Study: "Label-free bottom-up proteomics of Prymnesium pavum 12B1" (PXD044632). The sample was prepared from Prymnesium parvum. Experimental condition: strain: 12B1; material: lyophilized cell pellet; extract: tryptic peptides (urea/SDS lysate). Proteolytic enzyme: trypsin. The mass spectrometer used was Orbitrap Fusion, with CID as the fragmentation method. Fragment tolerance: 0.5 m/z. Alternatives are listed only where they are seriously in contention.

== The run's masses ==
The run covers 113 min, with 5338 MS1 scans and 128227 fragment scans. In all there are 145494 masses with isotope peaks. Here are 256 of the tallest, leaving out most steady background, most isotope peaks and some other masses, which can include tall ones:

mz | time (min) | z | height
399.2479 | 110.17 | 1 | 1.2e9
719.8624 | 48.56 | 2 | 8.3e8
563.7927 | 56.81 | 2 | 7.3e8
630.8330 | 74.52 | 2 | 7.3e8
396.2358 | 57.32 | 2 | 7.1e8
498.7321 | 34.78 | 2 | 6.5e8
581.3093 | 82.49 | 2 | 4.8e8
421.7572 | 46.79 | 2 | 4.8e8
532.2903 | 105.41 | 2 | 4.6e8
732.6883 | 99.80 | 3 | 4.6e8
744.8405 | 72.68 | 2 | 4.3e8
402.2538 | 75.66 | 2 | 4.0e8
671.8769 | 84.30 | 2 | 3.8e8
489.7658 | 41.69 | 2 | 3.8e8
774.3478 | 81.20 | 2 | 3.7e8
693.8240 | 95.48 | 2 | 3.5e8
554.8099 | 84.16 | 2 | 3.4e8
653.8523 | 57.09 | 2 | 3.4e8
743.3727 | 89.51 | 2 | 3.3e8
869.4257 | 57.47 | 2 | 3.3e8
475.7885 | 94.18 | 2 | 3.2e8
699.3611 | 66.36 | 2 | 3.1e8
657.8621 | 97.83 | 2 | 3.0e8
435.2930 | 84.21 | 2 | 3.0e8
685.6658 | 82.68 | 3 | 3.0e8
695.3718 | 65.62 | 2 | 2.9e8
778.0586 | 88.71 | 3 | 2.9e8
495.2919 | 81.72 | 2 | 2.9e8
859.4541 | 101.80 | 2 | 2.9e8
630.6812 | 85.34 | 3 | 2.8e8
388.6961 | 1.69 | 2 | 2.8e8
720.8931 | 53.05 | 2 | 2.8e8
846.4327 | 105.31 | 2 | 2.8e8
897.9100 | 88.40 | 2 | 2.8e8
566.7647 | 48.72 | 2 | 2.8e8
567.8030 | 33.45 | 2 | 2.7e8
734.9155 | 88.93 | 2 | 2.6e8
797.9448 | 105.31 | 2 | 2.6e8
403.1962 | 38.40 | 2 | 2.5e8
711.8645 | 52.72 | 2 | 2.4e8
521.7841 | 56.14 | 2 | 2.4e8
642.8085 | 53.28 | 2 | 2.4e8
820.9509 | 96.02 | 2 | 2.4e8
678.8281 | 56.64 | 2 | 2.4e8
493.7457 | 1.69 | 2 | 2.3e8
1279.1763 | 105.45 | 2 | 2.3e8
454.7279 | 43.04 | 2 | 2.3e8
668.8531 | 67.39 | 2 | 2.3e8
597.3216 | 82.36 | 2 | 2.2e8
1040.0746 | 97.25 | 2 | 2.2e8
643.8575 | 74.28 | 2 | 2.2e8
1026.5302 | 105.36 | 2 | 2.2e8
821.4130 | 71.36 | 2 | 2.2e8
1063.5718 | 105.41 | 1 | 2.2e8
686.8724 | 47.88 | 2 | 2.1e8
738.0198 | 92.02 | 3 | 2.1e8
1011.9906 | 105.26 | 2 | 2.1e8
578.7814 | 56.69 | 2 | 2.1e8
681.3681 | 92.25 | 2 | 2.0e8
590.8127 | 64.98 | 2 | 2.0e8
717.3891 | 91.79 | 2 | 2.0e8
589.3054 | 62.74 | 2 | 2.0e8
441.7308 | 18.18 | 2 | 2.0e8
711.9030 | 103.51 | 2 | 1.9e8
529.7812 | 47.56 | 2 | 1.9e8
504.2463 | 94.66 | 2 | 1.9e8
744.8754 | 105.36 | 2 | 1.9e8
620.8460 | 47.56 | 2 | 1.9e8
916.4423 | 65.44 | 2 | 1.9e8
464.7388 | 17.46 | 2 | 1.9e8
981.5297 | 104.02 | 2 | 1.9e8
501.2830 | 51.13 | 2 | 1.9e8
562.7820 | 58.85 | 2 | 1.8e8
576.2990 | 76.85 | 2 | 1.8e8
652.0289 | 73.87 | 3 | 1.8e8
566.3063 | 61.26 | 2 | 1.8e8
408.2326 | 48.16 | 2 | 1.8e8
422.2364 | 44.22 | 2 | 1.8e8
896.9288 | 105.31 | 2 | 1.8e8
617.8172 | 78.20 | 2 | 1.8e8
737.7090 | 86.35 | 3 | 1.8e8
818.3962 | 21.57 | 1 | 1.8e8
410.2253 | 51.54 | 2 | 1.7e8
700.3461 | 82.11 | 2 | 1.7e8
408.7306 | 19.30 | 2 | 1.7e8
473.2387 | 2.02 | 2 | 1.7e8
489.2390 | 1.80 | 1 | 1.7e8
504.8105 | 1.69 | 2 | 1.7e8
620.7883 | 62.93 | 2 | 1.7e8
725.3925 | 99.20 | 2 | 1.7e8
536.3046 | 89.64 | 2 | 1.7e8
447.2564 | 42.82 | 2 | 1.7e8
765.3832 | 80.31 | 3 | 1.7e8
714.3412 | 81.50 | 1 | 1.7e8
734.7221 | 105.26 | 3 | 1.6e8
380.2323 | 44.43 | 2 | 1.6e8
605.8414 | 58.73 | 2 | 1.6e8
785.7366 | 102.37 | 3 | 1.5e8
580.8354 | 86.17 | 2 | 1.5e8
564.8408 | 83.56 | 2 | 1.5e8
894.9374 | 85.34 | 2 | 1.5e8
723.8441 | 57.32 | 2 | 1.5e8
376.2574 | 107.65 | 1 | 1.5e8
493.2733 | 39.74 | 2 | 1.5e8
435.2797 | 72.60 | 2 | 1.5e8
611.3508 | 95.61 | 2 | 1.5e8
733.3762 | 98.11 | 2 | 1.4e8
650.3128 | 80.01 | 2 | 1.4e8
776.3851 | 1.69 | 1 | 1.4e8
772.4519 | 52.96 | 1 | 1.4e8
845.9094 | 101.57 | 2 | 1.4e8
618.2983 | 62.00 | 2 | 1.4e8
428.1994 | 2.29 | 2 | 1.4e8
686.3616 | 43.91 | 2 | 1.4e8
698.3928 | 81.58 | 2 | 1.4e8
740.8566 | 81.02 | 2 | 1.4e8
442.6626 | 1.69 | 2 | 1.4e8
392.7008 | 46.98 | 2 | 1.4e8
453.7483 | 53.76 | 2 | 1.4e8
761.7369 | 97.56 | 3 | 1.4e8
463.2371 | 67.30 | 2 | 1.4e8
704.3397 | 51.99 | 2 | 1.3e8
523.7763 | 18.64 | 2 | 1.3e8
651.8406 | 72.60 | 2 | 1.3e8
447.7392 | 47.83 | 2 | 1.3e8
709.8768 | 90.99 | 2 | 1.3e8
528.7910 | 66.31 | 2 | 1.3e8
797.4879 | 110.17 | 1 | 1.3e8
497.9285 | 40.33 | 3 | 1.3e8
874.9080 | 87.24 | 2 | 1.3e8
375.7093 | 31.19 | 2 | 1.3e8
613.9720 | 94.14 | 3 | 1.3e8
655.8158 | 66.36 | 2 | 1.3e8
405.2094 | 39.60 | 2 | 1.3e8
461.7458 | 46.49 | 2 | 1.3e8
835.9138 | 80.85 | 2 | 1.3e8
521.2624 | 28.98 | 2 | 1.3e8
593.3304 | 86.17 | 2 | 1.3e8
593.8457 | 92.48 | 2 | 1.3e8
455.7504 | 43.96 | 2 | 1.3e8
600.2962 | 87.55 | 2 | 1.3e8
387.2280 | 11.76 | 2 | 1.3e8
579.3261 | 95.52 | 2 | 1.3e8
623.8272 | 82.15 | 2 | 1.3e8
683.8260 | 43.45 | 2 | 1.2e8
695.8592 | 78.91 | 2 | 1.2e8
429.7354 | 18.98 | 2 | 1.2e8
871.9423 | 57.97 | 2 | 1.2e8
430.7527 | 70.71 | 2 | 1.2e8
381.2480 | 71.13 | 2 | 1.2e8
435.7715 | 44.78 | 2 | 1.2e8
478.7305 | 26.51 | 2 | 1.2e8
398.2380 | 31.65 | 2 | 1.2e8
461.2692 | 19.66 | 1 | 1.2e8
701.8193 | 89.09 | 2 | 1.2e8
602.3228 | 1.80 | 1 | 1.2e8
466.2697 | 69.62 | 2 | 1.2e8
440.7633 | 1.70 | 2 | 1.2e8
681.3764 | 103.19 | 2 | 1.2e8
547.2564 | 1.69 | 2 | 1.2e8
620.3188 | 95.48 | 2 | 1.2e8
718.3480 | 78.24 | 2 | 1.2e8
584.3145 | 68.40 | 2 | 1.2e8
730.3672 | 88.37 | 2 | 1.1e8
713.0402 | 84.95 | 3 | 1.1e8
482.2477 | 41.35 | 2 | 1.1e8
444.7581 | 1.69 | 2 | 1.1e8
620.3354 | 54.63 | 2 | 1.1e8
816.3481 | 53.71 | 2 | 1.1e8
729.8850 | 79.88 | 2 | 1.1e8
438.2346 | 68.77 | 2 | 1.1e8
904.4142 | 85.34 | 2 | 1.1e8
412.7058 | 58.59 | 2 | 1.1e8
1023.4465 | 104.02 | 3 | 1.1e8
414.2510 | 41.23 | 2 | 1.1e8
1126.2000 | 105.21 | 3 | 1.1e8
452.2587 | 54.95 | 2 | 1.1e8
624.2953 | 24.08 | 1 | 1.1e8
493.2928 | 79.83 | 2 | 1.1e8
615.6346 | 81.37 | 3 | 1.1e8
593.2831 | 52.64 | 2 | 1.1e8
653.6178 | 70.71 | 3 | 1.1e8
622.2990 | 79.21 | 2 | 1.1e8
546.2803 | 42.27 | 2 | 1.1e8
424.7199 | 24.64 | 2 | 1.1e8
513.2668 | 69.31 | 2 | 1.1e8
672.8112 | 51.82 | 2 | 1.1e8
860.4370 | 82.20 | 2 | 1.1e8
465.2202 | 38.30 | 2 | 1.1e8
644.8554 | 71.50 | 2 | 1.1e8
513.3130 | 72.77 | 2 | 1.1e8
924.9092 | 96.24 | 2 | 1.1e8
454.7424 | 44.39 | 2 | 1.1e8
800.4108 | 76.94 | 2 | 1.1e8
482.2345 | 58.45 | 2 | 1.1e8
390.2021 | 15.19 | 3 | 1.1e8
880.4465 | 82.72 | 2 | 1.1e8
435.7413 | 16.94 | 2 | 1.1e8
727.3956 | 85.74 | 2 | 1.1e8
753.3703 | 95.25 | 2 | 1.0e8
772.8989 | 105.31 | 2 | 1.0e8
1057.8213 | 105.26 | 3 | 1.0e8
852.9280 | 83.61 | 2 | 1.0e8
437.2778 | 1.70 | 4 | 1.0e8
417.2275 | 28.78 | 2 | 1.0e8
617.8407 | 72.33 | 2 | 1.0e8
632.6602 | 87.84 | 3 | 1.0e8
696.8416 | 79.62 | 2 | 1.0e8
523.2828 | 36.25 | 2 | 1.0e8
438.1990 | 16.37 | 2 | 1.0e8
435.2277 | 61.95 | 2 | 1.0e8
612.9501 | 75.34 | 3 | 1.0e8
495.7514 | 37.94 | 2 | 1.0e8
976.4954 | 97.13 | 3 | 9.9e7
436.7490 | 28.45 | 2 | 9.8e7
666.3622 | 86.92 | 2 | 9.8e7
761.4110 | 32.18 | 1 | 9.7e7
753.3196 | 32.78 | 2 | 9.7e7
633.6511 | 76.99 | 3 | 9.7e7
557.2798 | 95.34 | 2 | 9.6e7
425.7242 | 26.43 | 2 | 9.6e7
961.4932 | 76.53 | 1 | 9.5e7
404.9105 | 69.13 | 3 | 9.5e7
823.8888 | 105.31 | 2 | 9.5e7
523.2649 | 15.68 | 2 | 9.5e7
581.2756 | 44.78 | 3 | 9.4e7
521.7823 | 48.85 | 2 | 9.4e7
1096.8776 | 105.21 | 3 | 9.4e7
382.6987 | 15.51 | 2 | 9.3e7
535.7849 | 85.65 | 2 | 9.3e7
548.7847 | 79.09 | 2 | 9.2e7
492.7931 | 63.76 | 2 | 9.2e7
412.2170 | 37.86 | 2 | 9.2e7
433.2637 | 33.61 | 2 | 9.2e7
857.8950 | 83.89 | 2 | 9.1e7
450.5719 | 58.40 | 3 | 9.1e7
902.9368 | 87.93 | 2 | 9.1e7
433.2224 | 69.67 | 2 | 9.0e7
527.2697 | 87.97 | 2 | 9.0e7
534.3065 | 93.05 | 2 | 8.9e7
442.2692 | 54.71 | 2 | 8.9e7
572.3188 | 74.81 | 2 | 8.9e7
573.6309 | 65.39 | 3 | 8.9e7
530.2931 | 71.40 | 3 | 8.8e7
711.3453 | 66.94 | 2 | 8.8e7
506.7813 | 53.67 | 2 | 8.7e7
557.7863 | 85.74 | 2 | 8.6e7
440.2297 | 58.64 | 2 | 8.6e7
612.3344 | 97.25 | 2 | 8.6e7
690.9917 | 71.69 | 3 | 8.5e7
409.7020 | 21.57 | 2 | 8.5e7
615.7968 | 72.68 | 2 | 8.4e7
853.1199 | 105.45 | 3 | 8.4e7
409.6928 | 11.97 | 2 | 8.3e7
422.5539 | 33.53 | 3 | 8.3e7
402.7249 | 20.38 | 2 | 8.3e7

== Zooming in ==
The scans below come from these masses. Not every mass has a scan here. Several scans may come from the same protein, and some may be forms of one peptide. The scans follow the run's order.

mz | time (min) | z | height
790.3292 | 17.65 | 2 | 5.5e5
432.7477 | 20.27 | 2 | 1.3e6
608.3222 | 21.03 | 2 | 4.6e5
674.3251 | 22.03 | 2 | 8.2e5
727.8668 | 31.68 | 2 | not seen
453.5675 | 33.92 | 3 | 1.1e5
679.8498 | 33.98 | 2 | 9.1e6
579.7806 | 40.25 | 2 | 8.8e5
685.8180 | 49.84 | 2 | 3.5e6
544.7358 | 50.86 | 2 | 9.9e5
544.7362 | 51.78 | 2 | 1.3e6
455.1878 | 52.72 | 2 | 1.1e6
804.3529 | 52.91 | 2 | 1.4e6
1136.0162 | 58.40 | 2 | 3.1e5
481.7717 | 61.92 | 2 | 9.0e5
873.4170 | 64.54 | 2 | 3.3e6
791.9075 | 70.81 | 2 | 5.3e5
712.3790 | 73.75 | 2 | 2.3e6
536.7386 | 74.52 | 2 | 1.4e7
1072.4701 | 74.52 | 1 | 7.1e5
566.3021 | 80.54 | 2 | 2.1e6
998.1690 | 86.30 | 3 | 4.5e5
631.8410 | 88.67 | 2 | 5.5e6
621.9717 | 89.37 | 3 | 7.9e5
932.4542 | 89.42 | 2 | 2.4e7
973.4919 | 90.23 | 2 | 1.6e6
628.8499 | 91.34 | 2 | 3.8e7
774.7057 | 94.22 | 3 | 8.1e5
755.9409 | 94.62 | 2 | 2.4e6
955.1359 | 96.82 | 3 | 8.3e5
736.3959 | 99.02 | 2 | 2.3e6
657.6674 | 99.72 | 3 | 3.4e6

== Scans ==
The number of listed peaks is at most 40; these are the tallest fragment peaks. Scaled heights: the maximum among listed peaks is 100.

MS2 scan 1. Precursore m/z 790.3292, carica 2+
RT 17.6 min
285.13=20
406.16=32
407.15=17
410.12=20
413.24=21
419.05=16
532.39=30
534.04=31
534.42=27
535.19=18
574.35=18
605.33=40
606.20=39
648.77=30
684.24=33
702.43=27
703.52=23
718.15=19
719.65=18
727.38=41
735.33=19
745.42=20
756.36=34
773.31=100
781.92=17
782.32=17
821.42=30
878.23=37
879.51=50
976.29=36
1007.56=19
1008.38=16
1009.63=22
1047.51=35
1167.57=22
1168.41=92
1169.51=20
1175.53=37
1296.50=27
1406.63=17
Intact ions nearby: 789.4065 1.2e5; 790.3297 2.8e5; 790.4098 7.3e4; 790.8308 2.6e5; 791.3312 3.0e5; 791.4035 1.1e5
Ions assigned: {"285.13": "b4", "406.16": "y3", "413.24": "b5", "534.04": "y4", "605.33": "y5", "684.24": "y12(2+) or b7-H2O", "702.43": "b7", "719.65": "y13(2+)", "821.42": "y7", "878.23": "y8", "1007.56": "y9", "1167.57": "y10"}
Best match: AAAAQC(cam)EGSEAQC(cam)AR
How sure: almost certain, 99%

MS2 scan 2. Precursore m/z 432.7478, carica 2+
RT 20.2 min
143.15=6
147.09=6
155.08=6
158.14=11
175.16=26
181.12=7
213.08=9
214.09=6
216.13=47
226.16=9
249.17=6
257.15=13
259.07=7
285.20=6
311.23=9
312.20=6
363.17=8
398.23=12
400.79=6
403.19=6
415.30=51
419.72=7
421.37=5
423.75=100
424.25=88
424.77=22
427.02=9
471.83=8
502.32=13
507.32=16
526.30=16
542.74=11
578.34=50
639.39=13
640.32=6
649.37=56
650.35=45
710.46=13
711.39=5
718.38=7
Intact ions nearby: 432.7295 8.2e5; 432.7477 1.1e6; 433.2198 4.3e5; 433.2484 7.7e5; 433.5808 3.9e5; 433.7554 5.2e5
Ions assigned: {"147.09": "y1", "155.08": "b2", "226.16": "b3", "311.23": "a4 or y5-H2O(2+)", "423.75": "p-H2O(2+)", "526.30": "y4", "639.39": "y5", "640.32": "y5 isotope", "710.46": "y6", "711.39": "y6 isotope", "718.38": "b7"}
Best match: GPAIEHLK
How sure: almost certain, 98%

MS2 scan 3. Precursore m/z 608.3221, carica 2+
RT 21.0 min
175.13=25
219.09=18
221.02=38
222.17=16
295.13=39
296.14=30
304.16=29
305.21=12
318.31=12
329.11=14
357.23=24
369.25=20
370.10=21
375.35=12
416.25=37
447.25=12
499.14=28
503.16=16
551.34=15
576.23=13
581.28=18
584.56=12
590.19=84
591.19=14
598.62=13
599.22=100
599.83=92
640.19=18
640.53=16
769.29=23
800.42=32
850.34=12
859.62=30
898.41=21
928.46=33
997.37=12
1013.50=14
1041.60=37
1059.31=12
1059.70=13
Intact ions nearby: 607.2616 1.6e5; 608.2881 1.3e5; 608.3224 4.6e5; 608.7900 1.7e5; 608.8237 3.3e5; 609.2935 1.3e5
Ions assigned: {"175.13": "y1", "329.11": "a3", "357.23": "b3", "416.25": "y3", "599.22": "p-H2O(2+)", "800.42": "b7", "859.62": "y7", "928.46": "b8", "1041.60": "b9", "1059.70": "y9"}
Best match: RAEQVSEQLR
How sure: almost certain, 99%

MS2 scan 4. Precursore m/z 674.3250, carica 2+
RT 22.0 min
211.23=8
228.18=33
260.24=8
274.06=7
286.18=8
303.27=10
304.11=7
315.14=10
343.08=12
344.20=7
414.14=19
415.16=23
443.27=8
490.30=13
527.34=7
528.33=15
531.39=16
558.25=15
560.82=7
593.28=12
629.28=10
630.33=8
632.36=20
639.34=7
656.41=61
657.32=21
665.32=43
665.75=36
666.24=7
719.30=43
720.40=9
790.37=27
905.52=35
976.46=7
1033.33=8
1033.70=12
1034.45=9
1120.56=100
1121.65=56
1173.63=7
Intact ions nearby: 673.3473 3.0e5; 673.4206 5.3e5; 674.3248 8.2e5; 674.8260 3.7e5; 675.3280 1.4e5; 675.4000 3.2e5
Ions assigned: {"211.23": "b2-NH3", "228.18": "b2", "274.06": "y2", "315.14": "b3", "415.16": "a5", "443.27": "b5", "531.39": "y5", "558.25": "b6", "560.82": "y12(2+)", "629.28": "b7", "632.36": "y6", "665.32": "p-H2O(2+)", "719.30": "y7", "720.40": "y7 isotope", "790.37": "y8", "905.52": "y9", "976.46": "y10", "1033.70": "y11", "1120.56": "y12", "1121.65": "y12 isotope", "1173.63": "b13"}
Best match: VQSGADASTGEAVR
How sure: almost certain, 99%

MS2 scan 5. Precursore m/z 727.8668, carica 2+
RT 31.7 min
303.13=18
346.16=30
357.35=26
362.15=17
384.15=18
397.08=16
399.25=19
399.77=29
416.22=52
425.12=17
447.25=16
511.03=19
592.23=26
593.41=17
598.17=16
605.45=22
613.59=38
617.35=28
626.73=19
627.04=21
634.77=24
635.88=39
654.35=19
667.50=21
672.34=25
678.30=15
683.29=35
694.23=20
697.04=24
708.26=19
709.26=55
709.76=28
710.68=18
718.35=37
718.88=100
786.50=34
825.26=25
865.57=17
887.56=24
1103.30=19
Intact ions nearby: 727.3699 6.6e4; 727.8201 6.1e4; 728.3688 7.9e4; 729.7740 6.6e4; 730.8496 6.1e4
Ions assigned: {"346.16": "y3", "447.25": "y4", "635.88": "y15(2+)", "654.35": "y7-H2O", "672.34": "y7", "718.88": "p-H2O(2+)", "786.50": "y9", "887.56": "y10"}
Best match: ALPASGATGGPGATNGR
How sure: highly likely, 90%

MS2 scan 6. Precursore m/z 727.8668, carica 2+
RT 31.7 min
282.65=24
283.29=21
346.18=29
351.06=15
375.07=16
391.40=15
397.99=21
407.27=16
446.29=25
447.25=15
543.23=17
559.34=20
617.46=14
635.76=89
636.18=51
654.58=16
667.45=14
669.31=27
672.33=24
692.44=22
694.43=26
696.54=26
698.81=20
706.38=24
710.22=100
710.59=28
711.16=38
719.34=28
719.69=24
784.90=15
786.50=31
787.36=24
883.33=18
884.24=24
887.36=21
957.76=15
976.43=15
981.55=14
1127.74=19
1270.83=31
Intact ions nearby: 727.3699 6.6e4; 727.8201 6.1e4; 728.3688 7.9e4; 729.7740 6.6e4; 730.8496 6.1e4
Same precursor as scan 5 and at about the same time. The peaks in common include scan 5's y3, y7, y9, y10 and y15(2+).
Ions assigned: {"346.18": "y3", "635.76": "y15(2+)", "669.31": "b8", "672.33": "y7", "692.44": "y16(2+)", "719.69": "p-NH3(2+)", "786.50": "y9", "887.36": "y10", "1270.83": "y15"}
Best match: ALPASGATGGPGATNGR
How sure: almost certain, 99%

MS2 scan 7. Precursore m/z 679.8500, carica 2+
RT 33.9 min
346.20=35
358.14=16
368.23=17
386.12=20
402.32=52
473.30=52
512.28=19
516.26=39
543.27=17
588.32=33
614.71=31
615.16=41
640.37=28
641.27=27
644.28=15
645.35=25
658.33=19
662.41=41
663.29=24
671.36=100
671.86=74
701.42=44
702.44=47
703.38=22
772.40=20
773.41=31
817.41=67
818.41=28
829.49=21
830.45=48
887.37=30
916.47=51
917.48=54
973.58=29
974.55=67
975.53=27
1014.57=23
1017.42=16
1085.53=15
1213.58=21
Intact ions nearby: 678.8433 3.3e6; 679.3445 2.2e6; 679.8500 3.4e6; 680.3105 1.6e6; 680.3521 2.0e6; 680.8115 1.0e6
Ions assigned: {"346.20": "y3", "358.14": "a5", "368.23": "b5-H2O", "386.12": "b5", "512.28": "b7-H2O", "516.26": "y5", "640.37": "b9-H2O", "644.28": "y7", "658.33": "b9", "701.42": "y8", "772.40": "y9", "829.49": "y10", "916.47": "y11", "973.58": "y12", "1213.58": "y15-NH3"}
Best match: AGGSLGSGAGGAGIAQK
How sure: almost certain, 99%

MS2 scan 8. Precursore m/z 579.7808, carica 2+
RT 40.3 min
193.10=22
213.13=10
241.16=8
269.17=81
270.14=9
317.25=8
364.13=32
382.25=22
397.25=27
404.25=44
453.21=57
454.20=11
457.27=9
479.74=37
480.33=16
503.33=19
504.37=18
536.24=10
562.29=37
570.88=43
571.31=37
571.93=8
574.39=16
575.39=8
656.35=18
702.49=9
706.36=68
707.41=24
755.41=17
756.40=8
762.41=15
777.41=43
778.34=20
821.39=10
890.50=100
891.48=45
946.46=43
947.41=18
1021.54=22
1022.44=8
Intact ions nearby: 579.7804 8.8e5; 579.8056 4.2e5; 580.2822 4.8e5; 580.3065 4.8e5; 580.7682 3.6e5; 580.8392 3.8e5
Ions assigned: {"241.16": "a2", "269.17": "b2", "364.13": "b3-H2O", "382.25": "b3", "397.25": "y3", "453.21": "b4", "454.20": "b4 isotope", "570.88": "p-H2O(2+)", "706.36": "y6", "707.41": "y6 isotope", "762.41": "b7", "777.41": "y7", "778.34": "y7 isotope", "890.50": "y8", "891.48": "y8 isotope", "1021.54": "y9", "1022.44": "y9 isotope"}
Best match: HMLAPPDYSK
How sure: almost certain, 99%

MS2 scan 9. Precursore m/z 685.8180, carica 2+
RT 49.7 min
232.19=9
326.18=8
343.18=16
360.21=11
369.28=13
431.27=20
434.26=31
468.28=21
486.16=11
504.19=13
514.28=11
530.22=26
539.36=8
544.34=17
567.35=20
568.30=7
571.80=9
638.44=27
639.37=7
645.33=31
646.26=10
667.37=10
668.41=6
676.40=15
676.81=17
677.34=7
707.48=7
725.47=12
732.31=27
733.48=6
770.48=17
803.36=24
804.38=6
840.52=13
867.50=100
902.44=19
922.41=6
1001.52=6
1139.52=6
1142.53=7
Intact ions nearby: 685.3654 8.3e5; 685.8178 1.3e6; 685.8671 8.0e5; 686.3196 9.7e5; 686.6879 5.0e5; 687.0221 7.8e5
Ions assigned: {"232.19": "y2", "326.18": "b3-H2O", "343.18": "y3-NH3", "360.21": "y3", "431.27": "y4", "434.26": "y8(2+)", "486.16": "b4-H2O", "504.19": "b4", "514.28": "y9(2+)", "544.34": "y5", "571.80": "y10(2+)", "676.81": "p-H2O(2+)", "770.48": "y7", "867.50": "y8", "922.41": "b8-H2O", "1139.52": "b10", "1142.53": "y10"}
Best match: EVDC(cam)PPELAQGR
How sure: almost certain, 99%

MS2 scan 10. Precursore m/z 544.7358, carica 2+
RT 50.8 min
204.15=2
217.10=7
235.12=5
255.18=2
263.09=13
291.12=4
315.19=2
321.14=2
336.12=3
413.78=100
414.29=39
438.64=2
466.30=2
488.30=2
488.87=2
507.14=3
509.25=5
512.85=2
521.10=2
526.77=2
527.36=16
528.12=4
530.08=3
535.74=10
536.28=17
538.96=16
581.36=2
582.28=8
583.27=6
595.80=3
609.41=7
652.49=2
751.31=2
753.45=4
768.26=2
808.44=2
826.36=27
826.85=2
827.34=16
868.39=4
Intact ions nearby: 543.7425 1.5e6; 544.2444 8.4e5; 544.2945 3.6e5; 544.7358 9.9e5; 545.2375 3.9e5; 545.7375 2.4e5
Ions assigned: {"217.10": "y2-NH3", "235.12": "a2", "263.09": "b2", "321.14": "y3", "413.78": "y7(2+)", "507.14": "b4", "535.74": "p-H2O(2+)", "582.28": "y5", "751.31": "b6-NH3", "768.26": "b6", "808.44": "y7-H2O", "826.36": "y7"}
Best match: FDPM(ox)NFSSK
How sure: almost certain, 99%

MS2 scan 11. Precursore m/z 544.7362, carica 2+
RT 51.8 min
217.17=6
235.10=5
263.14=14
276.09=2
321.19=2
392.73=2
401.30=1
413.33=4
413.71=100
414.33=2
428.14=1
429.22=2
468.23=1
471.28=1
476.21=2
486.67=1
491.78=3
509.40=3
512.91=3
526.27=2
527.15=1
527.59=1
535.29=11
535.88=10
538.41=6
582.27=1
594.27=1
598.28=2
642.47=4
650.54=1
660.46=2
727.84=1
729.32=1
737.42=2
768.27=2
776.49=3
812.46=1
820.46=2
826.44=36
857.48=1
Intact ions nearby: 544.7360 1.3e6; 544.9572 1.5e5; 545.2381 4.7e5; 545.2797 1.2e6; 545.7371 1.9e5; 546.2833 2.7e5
Same precursor as scan 10. Recurring here: that scan's b2, y3, y7 and y7(2+).
Ions assigned: {"217.17": "y2-NH3", "235.10": "a2", "263.14": "b2", "321.19": "y3", "413.71": "y7(2+)", "535.29": "p-H2O(2+)", "826.44": "y7"}
Best match: FDPM(ox)NFSSK
How sure: almost certain, 99%

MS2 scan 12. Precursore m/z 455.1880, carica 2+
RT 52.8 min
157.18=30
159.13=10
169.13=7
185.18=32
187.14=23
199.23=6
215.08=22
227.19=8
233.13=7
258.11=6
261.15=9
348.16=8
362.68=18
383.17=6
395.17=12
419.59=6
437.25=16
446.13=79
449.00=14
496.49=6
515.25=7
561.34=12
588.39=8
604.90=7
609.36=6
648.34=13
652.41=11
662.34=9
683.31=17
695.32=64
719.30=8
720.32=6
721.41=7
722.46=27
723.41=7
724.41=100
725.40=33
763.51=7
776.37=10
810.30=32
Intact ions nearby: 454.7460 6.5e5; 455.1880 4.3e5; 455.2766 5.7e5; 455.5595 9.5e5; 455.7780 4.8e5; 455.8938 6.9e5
Ions assigned: {"187.14": "a2", "215.08": "b2", "348.16": "y6(2+)", "395.17": "y4", "446.13": "p-H2O(2+)", "515.25": "b4", "662.34": "b5", "695.32": "y6", "719.30": "b6", "776.37": "b7", "810.30": "y7"}
Best match: VDYHFGGD
How sure: almost certain, 99%

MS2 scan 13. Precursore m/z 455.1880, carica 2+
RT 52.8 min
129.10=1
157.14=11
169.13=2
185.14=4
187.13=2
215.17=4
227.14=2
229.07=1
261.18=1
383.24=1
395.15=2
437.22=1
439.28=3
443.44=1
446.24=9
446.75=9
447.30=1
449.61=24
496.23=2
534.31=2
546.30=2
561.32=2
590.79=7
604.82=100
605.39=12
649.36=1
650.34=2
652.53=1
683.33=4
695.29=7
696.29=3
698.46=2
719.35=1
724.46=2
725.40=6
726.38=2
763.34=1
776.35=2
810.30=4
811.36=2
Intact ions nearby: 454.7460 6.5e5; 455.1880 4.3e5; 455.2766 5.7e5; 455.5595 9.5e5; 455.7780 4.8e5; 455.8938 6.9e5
Same precursor as scan 12 and at about the same time. Shared peaks include scan 12's b2, y6 and y7.
Ions assigned: {"215.17": "b2", "446.24": "p-H2O(2+)", "695.29": "y6", "696.29": "y6 isotope", "810.30": "y7", "811.36": "y7 isotope"}
Best match: VDYHFGGD
How sure: highly likely, 90%

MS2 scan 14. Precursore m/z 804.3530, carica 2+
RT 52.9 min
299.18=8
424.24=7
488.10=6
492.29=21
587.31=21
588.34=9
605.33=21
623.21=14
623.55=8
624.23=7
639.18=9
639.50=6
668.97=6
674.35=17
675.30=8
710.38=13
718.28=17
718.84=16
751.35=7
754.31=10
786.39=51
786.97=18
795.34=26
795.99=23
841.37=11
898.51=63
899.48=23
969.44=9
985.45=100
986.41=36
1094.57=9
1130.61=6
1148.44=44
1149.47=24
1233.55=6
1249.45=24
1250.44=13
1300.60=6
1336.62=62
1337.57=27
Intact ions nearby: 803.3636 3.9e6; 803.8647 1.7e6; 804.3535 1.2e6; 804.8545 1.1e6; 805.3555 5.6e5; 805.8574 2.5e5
Ions assigned: {"492.29": "y4", "605.33": "b6-H2O", "623.21": "b6", "639.18": "y5", "668.97": "y12(2+)", "710.38": "b7", "718.28": "y13(2+)", "754.31": "y6", "795.34": "p-H2O(2+)", "841.37": "y7", "898.51": "y8", "899.48": "y8 isotope", "969.44": "b10", "985.45": "y9", "986.41": "y9 isotope", "1130.61": "y10-H2O", "1148.44": "y10", "1149.47": "y10 isotope", "1249.45": "y11", "1250.44": "y11 isotope", "1336.62": "y12", "1337.57": "y12 isotope"}
Best match: TAVSTYSGSDFSEEK
How sure: almost certain, 99%

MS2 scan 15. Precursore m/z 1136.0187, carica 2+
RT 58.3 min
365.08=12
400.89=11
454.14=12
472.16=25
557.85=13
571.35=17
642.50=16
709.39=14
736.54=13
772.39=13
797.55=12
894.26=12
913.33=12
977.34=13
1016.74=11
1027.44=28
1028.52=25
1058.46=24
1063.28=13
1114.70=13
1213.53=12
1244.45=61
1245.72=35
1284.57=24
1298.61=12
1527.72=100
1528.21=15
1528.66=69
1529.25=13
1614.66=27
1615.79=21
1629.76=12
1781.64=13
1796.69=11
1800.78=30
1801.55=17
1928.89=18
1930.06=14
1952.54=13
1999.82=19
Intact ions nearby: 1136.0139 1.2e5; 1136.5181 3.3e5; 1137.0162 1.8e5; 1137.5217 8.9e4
Ions assigned: {"454.14": "b5-NH3 or y4-H2O", "472.16": "y4", "571.35": "y5", "642.50": "y6", "1027.44": "b11", "1058.46": "y10", "1213.53": "b13", "1244.45": "y12", "1284.57": "b14", "1527.72": "y15", "1614.66": "y16", "1615.79": "y16 isotope", "1629.76": "b17", "1800.78": "y18", "1928.89": "y19 or b20", "1999.82": "b21"}
Best match: LGATQGESPADGEASEEAVEAPR
How sure: almost certain, 99%

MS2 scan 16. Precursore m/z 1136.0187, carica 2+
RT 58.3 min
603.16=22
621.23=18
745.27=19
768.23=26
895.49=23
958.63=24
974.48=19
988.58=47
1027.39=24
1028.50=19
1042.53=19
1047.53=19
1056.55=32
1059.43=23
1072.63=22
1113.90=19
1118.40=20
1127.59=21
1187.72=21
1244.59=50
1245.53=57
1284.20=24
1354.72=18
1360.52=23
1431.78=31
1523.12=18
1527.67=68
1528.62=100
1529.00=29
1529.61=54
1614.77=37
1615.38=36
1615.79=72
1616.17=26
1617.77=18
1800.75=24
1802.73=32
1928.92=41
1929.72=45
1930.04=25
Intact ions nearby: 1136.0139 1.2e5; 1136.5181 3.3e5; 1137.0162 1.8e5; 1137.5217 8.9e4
The same precursor as scan 15 and at about the same time. The peaks in common include scan 15's b11, y12, y15, y16 and y18.
Ions assigned: {"895.49": "b10-NH3", "1027.39": "b11", "1028.50": "b11 isotope", "1187.72": "y11", "1244.59": "y12", "1354.72": "b15-NH3", "1527.67": "y15", "1614.77": "y16", "1800.75": "y18", "1928.92": "y19", "1929.72": "y19 isotope"}
Best match: LGATQGESPADGEASEEAVEAPR
How sure: highly likely, 90%

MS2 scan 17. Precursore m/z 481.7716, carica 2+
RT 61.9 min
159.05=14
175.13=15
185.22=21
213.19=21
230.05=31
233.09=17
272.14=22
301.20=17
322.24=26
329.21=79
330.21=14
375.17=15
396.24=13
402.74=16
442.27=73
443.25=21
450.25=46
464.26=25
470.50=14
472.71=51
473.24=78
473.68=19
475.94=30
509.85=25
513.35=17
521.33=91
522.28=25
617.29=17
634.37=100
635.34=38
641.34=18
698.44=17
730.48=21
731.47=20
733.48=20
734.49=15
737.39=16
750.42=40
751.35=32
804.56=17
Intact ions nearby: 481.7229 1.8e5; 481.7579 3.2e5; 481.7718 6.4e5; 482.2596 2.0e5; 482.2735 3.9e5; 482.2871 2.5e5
Ions assigned: {"159.05": "b2", "175.13": "y1", "230.05": "b3", "301.20": "a4", "322.24": "y2", "329.21": "b4", "402.74": "y7(2+)", "442.27": "b5", "443.25": "b5 isotope", "450.25": "y3", "473.24": "p-H2O(2+)", "513.35": "b6", "521.33": "y4", "522.28": "y4 isotope", "634.37": "y5", "635.34": "y5 isotope", "641.34": "b7", "733.48": "y6", "804.56": "y7"}
Best match: SAAVLAQFR
How sure: almost certain, 99%

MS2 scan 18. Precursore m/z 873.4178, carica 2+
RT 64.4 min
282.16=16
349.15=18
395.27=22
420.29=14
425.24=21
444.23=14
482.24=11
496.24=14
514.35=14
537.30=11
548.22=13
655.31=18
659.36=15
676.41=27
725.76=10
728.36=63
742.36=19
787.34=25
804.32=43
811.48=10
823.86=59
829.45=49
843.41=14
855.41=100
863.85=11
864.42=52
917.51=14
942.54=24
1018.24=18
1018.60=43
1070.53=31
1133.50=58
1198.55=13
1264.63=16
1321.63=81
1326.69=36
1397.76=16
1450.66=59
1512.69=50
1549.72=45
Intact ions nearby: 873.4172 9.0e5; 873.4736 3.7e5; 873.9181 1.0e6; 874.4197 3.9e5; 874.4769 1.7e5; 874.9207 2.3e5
Ions assigned: {"349.15": "y3", "420.29": "y4", "425.24": "b4", "482.24": "b5", "548.22": "y5", "659.36": "y6-NH3", "676.41": "y6", "725.76": "y13(2+)", "728.36": "b7", "787.34": "y7-NH3", "804.32": "y7", "811.48": "b8-H2O", "823.86": "y15(2+)", "829.45": "b8", "864.42": "p-H2O(2+)", "917.51": "y8", "942.54": "b9", "1018.60": "y9", "1070.53": "b10", "1133.50": "y10", "1198.55": "b11", "1264.63": "y11", "1321.63": "y12", "1326.69": "b12", "1397.76": "b13", "1450.66": "y13", "1512.69": "b14", "1549.72": "y14"}
Best match: VPVEGMDTLQQQADSK
How sure: almost certain, 99%

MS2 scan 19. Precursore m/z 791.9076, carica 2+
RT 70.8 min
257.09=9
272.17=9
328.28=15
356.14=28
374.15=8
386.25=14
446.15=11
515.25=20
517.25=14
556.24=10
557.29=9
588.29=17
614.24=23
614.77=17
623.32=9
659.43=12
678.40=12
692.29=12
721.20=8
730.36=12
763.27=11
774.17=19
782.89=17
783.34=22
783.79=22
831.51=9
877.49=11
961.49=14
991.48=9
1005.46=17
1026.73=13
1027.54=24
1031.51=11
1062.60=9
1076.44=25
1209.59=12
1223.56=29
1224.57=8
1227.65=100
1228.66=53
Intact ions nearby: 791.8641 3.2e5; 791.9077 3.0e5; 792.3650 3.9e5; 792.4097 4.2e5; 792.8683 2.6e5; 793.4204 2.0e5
Ions assigned: {"257.09": "a4", "328.28": "a5", "356.14": "b5", "446.15": "y4", "517.25": "y5", "588.29": "y6", "614.24": "y13(2+)", "623.32": "b8", "659.43": "y7", "730.36": "y8", "782.89": "p-H2O(2+)", "831.51": "y9", "1031.51": "y11", "1209.59": "y13-H2O", "1227.65": "y13", "1228.66": "y13 isotope"}
Best match: GGVAAPVAETAAAAEAAR
How sure: almost certain, 99%

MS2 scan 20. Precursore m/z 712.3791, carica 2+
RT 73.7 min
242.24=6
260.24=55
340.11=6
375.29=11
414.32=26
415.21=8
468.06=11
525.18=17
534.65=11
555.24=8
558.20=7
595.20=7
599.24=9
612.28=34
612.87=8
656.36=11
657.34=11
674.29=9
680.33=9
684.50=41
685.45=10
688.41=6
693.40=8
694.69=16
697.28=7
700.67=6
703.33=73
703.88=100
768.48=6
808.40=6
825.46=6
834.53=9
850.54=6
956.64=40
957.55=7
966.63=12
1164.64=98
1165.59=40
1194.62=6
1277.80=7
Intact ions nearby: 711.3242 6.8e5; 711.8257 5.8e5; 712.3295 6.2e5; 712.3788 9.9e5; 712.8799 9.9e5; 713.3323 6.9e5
Ions assigned: {"242.24": "y2-H2O", "260.24": "y2", "340.11": "b3", "375.29": "y3", "468.06": "b4", "525.18": "b5", "595.20": "b6-NH3", "612.28": "b6", "684.50": "y6", "685.45": "y6 isotope", "703.33": "p-H2O(2+)", "956.64": "y9", "957.55": "y9 isotope", "1164.64": "b11", "1165.59": "b11 isotope", "1277.80": "b12"}
Best match: C(pyrocam)PVQGSKPLVDLK
How sure: more likely than not, 70%

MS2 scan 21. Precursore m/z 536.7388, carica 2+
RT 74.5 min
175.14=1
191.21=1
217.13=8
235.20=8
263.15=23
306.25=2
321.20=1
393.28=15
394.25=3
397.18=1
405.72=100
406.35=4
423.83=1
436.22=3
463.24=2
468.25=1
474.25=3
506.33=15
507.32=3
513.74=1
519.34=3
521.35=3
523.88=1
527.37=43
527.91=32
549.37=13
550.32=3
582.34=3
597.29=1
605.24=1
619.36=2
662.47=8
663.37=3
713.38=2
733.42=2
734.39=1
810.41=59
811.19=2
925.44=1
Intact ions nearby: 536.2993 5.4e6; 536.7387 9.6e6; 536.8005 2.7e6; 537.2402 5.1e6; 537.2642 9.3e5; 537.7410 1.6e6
Relative to scan 10, the neutral mass is about 15.99 Da lighter. The peaks in common include that scan's b2, y3 and y5. Shifted by that mass, divided by the ion's charge: scan 10's y7 to 810.41, y7(2+) to 405.72.
Ions assigned: {"217.13": "y2-NH3", "235.20": "a2", "263.15": "b2", "321.20": "y3", "405.72": "y7(2+)", "474.25": "b4-NH3", "527.37": "p-H2O(2+)", "582.34": "y5", "605.24": "b5", "713.38": "y6", "810.41": "y7"}
Best match: FDPMNFSSK
How sure: almost certain, 99%

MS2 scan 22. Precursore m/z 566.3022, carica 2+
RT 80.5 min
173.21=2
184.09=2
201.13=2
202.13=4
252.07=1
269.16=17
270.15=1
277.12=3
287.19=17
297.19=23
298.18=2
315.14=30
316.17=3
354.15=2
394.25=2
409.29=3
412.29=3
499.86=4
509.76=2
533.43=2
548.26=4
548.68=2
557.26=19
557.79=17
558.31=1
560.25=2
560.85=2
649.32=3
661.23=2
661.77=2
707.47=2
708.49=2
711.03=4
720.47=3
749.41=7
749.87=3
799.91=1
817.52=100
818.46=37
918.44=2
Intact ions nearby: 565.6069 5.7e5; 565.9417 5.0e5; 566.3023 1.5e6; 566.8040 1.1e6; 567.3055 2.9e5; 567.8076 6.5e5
Ions assigned: {"202.13": "b3", "287.19": "a4", "297.19": "b4-H2O", "315.14": "b4", "409.29": "y7(2+)", "412.29": "b5", "557.26": "p-H2O(2+)", "720.47": "y6", "817.52": "y7", "818.46": "y7 isotope"}
Best match: GGSLPPLFTDK
How sure: highly likely, 90%

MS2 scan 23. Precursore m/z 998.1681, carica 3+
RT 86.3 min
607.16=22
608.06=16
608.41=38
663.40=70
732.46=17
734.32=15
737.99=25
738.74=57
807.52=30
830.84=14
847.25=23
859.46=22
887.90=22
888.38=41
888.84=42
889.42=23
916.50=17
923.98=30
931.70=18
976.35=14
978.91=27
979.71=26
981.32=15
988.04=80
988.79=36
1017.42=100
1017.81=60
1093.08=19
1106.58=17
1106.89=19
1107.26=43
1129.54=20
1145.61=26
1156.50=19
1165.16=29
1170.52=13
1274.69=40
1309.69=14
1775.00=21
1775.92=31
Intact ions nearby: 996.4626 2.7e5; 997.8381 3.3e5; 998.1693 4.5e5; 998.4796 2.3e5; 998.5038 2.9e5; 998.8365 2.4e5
Ions assigned: {"663.40": "y5", "734.32": "y6", "807.52": "b9", "859.46": "b19(2+)", "923.98": "b20(2+)", "988.04": "b21(2+)", "1017.42": "y9", "1093.08": "y21(2+)", "1129.54": "b24(2+)", "1145.61": "y10", "1165.16": "b25(2+)", "1274.69": "y11"}
Best match: KALPAPSAAPGTLGDGEALEQPDAAPDYLR picked at isotope +1
How sure: about even, 60%

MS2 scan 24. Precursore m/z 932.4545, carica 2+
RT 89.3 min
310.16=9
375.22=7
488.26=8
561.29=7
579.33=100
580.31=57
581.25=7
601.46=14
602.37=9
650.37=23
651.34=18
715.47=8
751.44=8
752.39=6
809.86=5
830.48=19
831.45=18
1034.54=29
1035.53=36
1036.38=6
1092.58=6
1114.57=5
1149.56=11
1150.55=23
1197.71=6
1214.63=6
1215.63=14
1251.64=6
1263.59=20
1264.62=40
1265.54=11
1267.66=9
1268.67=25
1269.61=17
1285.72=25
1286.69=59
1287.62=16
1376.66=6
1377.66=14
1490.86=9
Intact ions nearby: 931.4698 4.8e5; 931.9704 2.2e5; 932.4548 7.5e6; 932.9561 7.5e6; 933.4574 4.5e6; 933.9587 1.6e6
Ions assigned: {"310.16": "y2", "375.22": "b3", "488.26": "b4", "561.29": "y5-H2O", "579.33": "y5", "601.46": "b5", "650.37": "y6", "715.47": "b6", "751.44": "y7", "830.48": "b7", "1034.54": "y10", "1149.56": "y11", "1197.71": "b11-NH3", "1214.63": "b11", "1263.59": "y12", "1267.66": "b12-H2O", "1268.67": "b12-NH3", "1269.61": "b12-NH3 isotope", "1285.72": "b12", "1376.66": "y13"}
Best match: VFQLLNDPDATAPGDYK
How sure: almost certain, 99%

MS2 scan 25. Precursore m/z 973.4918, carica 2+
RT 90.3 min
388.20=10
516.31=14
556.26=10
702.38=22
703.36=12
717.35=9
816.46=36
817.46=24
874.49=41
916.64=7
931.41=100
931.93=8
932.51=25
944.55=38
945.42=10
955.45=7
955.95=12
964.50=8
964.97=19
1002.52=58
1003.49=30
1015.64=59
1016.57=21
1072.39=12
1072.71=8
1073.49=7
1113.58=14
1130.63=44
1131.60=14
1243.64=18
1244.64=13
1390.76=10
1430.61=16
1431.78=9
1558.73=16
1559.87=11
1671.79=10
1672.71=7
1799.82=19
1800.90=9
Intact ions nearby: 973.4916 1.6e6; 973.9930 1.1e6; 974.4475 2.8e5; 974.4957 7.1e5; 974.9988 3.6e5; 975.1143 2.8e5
Ions assigned: {"388.20": "y3", "516.31": "y4", "556.26": "b5", "702.38": "y6", "703.36": "b6", "816.46": "b7", "817.46": "y7", "874.49": "y8", "916.64": "a8", "931.41": "y9", "944.55": "b8", "945.42": "b8 isotope", "964.50": "p-H2O(2+)", "1002.52": "y10", "1003.49": "y10 isotope", "1015.64": "b9", "1016.57": "b9 isotope", "1072.71": "b10", "1113.58": "y11-NH3", "1130.63": "y11", "1131.60": "y11 isotope", "1243.64": "y12", "1244.64": "b12", "1390.76": "y13", "1430.61": "b14", "1431.78": "b14 isotope", "1558.73": "b15", "1559.87": "b15 isotope", "1671.79": "b16", "1672.71": "b16 isotope", "1799.82": "b17", "1800.90": "b17 isotope"}
Best match: VVVEEFLQAGGDGEQLQK
How sure: almost certain, 99%

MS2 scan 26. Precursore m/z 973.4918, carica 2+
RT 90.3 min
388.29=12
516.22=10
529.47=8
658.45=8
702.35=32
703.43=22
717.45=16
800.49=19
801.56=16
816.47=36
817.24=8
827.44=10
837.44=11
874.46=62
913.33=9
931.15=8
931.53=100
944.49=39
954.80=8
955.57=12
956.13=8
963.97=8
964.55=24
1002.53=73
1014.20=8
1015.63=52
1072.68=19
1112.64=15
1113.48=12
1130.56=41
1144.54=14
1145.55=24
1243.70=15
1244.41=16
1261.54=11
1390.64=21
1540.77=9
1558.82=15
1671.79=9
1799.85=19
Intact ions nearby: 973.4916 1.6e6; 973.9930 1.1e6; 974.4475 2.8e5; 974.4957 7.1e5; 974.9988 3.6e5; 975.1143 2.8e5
Same precursor as scan 25 and at about the same time. The peaks in common include that scan's y4, y6, y8, y9, y10, y11, y12 and y13.
Ions assigned: {"388.29": "y3", "516.22": "y4", "702.35": "y6", "703.43": "b6", "800.49": "y7-NH3", "816.47": "b7", "874.46": "y8", "931.53": "y9", "944.49": "b8", "964.55": "p-H2O(2+)", "1002.53": "y10", "1015.63": "b9", "1072.68": "b10", "1112.64": "b11-NH3", "1113.48": "b11-NH3 isotope", "1130.56": "y11", "1243.70": "y12", "1390.64": "y13", "1540.77": "b15-H2O", "1558.82": "b15", "1671.79": "b16", "1799.85": "b17"}
Best match: VVVEEFLQAGGDGEQLQK
How sure: almost certain, 99%

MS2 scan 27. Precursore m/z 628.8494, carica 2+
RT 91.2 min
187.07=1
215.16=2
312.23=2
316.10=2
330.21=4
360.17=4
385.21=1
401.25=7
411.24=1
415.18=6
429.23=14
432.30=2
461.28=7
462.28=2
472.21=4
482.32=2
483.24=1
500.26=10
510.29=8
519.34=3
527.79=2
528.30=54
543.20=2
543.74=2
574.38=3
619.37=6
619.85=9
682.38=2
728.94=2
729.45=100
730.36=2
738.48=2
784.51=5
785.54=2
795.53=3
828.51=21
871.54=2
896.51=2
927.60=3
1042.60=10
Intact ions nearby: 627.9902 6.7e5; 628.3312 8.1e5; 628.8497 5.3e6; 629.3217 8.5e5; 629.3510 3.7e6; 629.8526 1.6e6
Ions assigned: {"215.16": "b2", "312.23": "b3-H2O", "330.21": "b3", "401.25": "a4", "429.23": "b4", "432.30": "y3", "500.26": "a5", "510.29": "b5-H2O", "519.34": "y4", "528.30": "b5", "619.85": "p-H2O(2+)", "729.45": "y6", "730.36": "y6 isotope", "738.48": "b7", "828.51": "y7", "927.60": "y8", "1042.60": "y9"}
Best match: LTDVVPISWAR
How sure: almost certain, 99%

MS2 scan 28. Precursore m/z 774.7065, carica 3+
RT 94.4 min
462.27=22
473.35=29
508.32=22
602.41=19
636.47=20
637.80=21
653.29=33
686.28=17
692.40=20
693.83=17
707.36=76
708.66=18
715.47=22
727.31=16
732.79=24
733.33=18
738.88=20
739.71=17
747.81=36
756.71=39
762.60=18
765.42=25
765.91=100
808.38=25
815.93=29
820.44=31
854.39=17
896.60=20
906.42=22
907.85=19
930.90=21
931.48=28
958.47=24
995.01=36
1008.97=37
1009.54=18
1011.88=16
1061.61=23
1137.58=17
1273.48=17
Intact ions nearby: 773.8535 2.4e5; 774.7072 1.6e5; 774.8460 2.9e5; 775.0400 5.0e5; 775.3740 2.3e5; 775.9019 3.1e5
Ions assigned: {"462.27": "b5", "508.32": "y4", "636.47": "y5", "692.40": "b7", "707.36": "y6", "808.38": "b15(2+)", "815.93": "y14(2+)", "820.44": "y7", "907.85": "b17(2+)", "930.90": "y16(2+)", "958.47": "b18(2+)", "1008.97": "b19(2+) or y18(2+)", "1273.48": "b12"}
Best match: AAYGVDDPHYAITQLAQTTMR
How sure: highly likely, 90%

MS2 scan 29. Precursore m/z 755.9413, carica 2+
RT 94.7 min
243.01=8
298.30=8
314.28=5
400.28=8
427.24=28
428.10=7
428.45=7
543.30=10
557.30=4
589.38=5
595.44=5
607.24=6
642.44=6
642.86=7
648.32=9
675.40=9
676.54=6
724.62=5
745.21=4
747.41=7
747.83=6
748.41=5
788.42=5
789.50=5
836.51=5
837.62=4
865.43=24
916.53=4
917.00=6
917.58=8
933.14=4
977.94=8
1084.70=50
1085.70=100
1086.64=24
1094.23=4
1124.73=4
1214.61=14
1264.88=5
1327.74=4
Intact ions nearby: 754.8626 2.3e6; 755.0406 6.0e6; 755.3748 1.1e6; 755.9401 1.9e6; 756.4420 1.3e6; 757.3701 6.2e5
Ions assigned: {"298.30": "b3", "400.28": "y4-H2O", "427.24": "b4", "428.10": "b4 isotope", "543.30": "y12(2+)", "595.44": "b6", "675.40": "y7", "788.42": "y8", "836.51": "b9", "916.53": "y10", "1084.70": "y12"}
Best match: ALLEPAGAISVAGLTK
How sure: highly likely, 90%

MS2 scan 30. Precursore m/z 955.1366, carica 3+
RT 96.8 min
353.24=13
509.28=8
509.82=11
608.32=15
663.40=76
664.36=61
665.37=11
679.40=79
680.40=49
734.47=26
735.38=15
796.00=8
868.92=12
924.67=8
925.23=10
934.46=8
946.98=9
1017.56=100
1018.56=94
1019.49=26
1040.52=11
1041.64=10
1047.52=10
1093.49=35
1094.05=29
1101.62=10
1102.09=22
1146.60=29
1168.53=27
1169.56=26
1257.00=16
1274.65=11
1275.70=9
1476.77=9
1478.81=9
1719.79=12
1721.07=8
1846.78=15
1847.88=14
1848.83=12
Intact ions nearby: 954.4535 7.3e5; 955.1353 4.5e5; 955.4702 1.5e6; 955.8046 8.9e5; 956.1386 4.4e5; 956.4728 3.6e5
Ions assigned: {"353.24": "b4", "509.28": "y9(2+) or a6", "608.32": "b7", "663.40": "y5", "679.40": "b8", "734.47": "y6", "735.38": "y6 isotope", "934.46": "b11", "1017.56": "y9", "1047.52": "b12", "1093.49": "y21(2+)", "1274.65": "y11", "1275.70": "y11 isotope", "1476.77": "b17"}
Best match: ALPAPSAAPGTLGDGEALEQPDAAPDYLR
How sure: highly likely, 90%

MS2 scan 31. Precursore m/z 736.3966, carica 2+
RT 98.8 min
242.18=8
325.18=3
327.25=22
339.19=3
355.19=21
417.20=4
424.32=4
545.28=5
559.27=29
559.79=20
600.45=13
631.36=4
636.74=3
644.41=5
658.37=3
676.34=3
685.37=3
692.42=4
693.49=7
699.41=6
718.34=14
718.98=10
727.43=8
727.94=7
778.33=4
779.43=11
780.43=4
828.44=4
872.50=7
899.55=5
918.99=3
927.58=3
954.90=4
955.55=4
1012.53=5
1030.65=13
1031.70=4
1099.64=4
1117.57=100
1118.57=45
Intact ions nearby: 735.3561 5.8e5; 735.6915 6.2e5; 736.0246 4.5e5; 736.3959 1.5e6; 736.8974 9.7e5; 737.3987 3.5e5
Ions assigned: {"355.19": "b4-H2O", "545.28": "a6", "600.45": "y6", "644.41": "b7", "699.41": "y7", "727.43": "p-H2O(2+)", "828.44": "y8", "872.50": "b9", "899.55": "y9", "1012.53": "y10", "1099.64": "y11"}
Best match: APGFSLAEVPSLAGR
How sure: highly likely, 90%

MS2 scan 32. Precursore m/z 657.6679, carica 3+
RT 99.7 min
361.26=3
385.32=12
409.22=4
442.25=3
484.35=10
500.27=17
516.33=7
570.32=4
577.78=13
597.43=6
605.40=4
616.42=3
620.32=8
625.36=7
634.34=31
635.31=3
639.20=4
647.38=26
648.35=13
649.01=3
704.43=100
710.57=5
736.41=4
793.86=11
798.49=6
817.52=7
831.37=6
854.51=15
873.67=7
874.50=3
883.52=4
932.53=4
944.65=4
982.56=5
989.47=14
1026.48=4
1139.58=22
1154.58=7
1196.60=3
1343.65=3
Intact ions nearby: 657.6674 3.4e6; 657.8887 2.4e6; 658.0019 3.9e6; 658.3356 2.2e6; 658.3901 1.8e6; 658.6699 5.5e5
Ions assigned: {"385.32": "y3", "409.22": "y7(2+)", "442.25": "b9(2+)", "500.27": "y4", "577.78": "b12(2+)", "625.36": "b13-H2O(2+)", "634.34": "b13(2+)", "647.38": "y5", "704.43": "y6", "736.41": "b15(2+)", "793.86": "b16(2+)", "817.52": "y7", "873.67": "y17(2+)", "883.52": "b9", "932.53": "y8", "982.56": "b10", "989.47": "y9", "1154.58": "b12"}
Best match: KPPGLDGSMVGDIGFDPLR
How sure: almost certain, 99%

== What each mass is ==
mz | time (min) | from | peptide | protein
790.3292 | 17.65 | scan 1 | AAAAQC(cam)EGSEAQC(cam)AR | Cytochrome b5 heme-binding domain-containing protein (A0AB34JQI5)
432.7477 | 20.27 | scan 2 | GPAIEHLK | Transmembrane protein 231 (A0AB34K7R5)
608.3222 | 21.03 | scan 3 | RAEQVSEQLR | C2 NT-type domain-containing protein (A0AB34JMA9)
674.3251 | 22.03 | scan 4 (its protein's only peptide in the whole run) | VQSGADASTGEAVR | Uncharacterized protein (A0AB34K935) (rests on one peptide)
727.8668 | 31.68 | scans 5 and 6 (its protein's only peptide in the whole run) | ALPASGATGGPGATNGR | Uncharacterized protein (A0AB34KB99) (rests on one peptide)
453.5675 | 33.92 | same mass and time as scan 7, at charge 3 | AGGSLGSGAGGAGIAQK | Uncharacterized protein (A0AB34K2S2)
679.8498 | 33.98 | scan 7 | AGGSLGSGAGGAGIAQK | Uncharacterized protein (A0AB34K2S2)
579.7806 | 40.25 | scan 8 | HMLAPPDYSK | Choline/carnitine acyltransferase domain-containing protein (A0AB34JXE7)
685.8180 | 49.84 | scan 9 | EVDC(cam)PPELAQGR | Uncharacterized protein (A0AB34K2S2)
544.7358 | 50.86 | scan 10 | FDPM(ox)NFSSK | Uncharacterized protein (A0AB34JJ29)
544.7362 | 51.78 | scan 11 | FDPM(ox)NFSSK | Uncharacterized protein (A0AB34JJ29)
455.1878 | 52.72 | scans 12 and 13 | VDYHFGGD | Transmembrane protein 231 (A0AB34K7R5)
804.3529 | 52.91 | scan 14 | TAVSTYSGSDFSEEK | Band 7 domain-containing protein (A0AB34K7G4)
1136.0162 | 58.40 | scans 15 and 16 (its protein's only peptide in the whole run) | LGATQGESPADGEASEEAVEAPR | Peroxisomal membrane protein PEX16 (A0AB34JIL2) (rests on one peptide)
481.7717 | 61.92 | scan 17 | SAAVLAQFR | methylcrotonoyl-CoA carboxylase (A0AB34IHL8)
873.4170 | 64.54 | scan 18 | VPVEGMDTLQQQADSK | Choline/carnitine acyltransferase domain-containing protein (A0AB34JXE7)
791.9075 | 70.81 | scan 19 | GGVAAPVAETAAAAEAAR | C2 NT-type domain-containing protein (A0AB34JMA9)
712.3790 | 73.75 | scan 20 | C(pyrocam)PVQGSKPLVDLK (uncertain) | Uncharacterized protein (A0AB34K2S2), if the peptide is right
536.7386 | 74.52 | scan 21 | FDPMNFSSK | Uncharacterized protein (A0AB34JJ29)
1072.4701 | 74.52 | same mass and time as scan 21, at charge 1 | FDPMNFSSK | Uncharacterized protein (A0AB34JJ29)
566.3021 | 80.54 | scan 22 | GGSLPPLFTDK | Choline/carnitine acyltransferase domain-containing protein (A0AB34JXE7)
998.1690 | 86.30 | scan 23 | KALPAPSAAPGTLGDGEALEQPDAAPDYLR picked at isotope +1 (uncertain) | Tryptophan synthase beta chain-like PALP domain-containing protein (A0AB34ILK2), if the peptide is right
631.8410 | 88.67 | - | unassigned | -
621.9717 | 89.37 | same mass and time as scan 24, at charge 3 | VFQLLNDPDATAPGDYK | Uncharacterized protein (A0AB34JJ29)
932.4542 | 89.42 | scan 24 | VFQLLNDPDATAPGDYK | Uncharacterized protein (A0AB34JJ29)
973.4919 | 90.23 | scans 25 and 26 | VVVEEFLQAGGDGEQLQK | Choline/carnitine acyltransferase domain-containing protein (A0AB34JXE7)
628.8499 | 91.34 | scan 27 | LTDVVPISWAR | Uncharacterized protein (A0AB34JJ29)
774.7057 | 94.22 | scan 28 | AAYGVDDPHYAITQLAQTTMR | Band 7 domain-containing protein (A0AB34K7G4)
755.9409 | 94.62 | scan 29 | ALLEPAGAISVAGLTK | Tryptophan synthase beta chain-like PALP domain-containing protein (A0AB34ILK2)
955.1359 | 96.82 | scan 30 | ALPAPSAAPGTLGDGEALEQPDAAPDYLR | Tryptophan synthase beta chain-like PALP domain-containing protein (A0AB34ILK2)
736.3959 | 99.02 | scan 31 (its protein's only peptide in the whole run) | APGFSLAEVPSLAGR | Protochlorophyllide reductase (A0AB34JHW5) (rests on one peptide)
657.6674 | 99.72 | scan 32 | KPPGLDGSMVGDIGFDPLR | Uncharacterized protein (A0AB34JJ29)

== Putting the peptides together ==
- Scans 2, 12 and 13: 2 peptides of Transmembrane protein 231 (AB1Y20_000009, A0AB34K7R5). These scans cover residues 226-233 and 248-255 of its 255 residues.
- Scans 3 and 19: 2 peptides of C2 NT-type domain-containing protein (AB1Y20_021523, A0AB34JMA9). These scans cover residues 632-649 and 691-700 of its 823 residues.
- Scans 7 and 9: 2 peptides of Uncharacterized protein (AB1Y20_016148, A0AB34K2S2). These scans cover residues 62-90 of its 214 residues. Scan 20 may belong here too.
- Scans 8, 18, 22, 25 and 26: 4 peptides of Choline/carnitine acyltransferase domain-containing protein (AB1Y20_020186, A0AB34JXE7). These scans cover residues 47-64, 159-174, 346-355 and 514-524 of its 614 residues.
- Scans 10, 11, 21, 24, 27 and 32: 4 peptides of Uncharacterized protein (AB1Y20_020976, A0AB34JJ29). These scans cover residues 44-73 and 139-164 of its 206 residues.
- Scans 14 and 28: 2 peptides of Band 7 domain-containing protein (AB1Y20_000736, A0AB34K7G4). These scans cover residues 126-146 and 340-354 of its 395 residues.
- Scans 29 and 30: 2 peptides of Tryptophan synthase beta chain-like PALP domain-containing protein (AB1Y20_011326, A0AB34ILK2). These scans cover residues 52-80 and 355-370 of its 425 residues. Scan 23 may belong here too.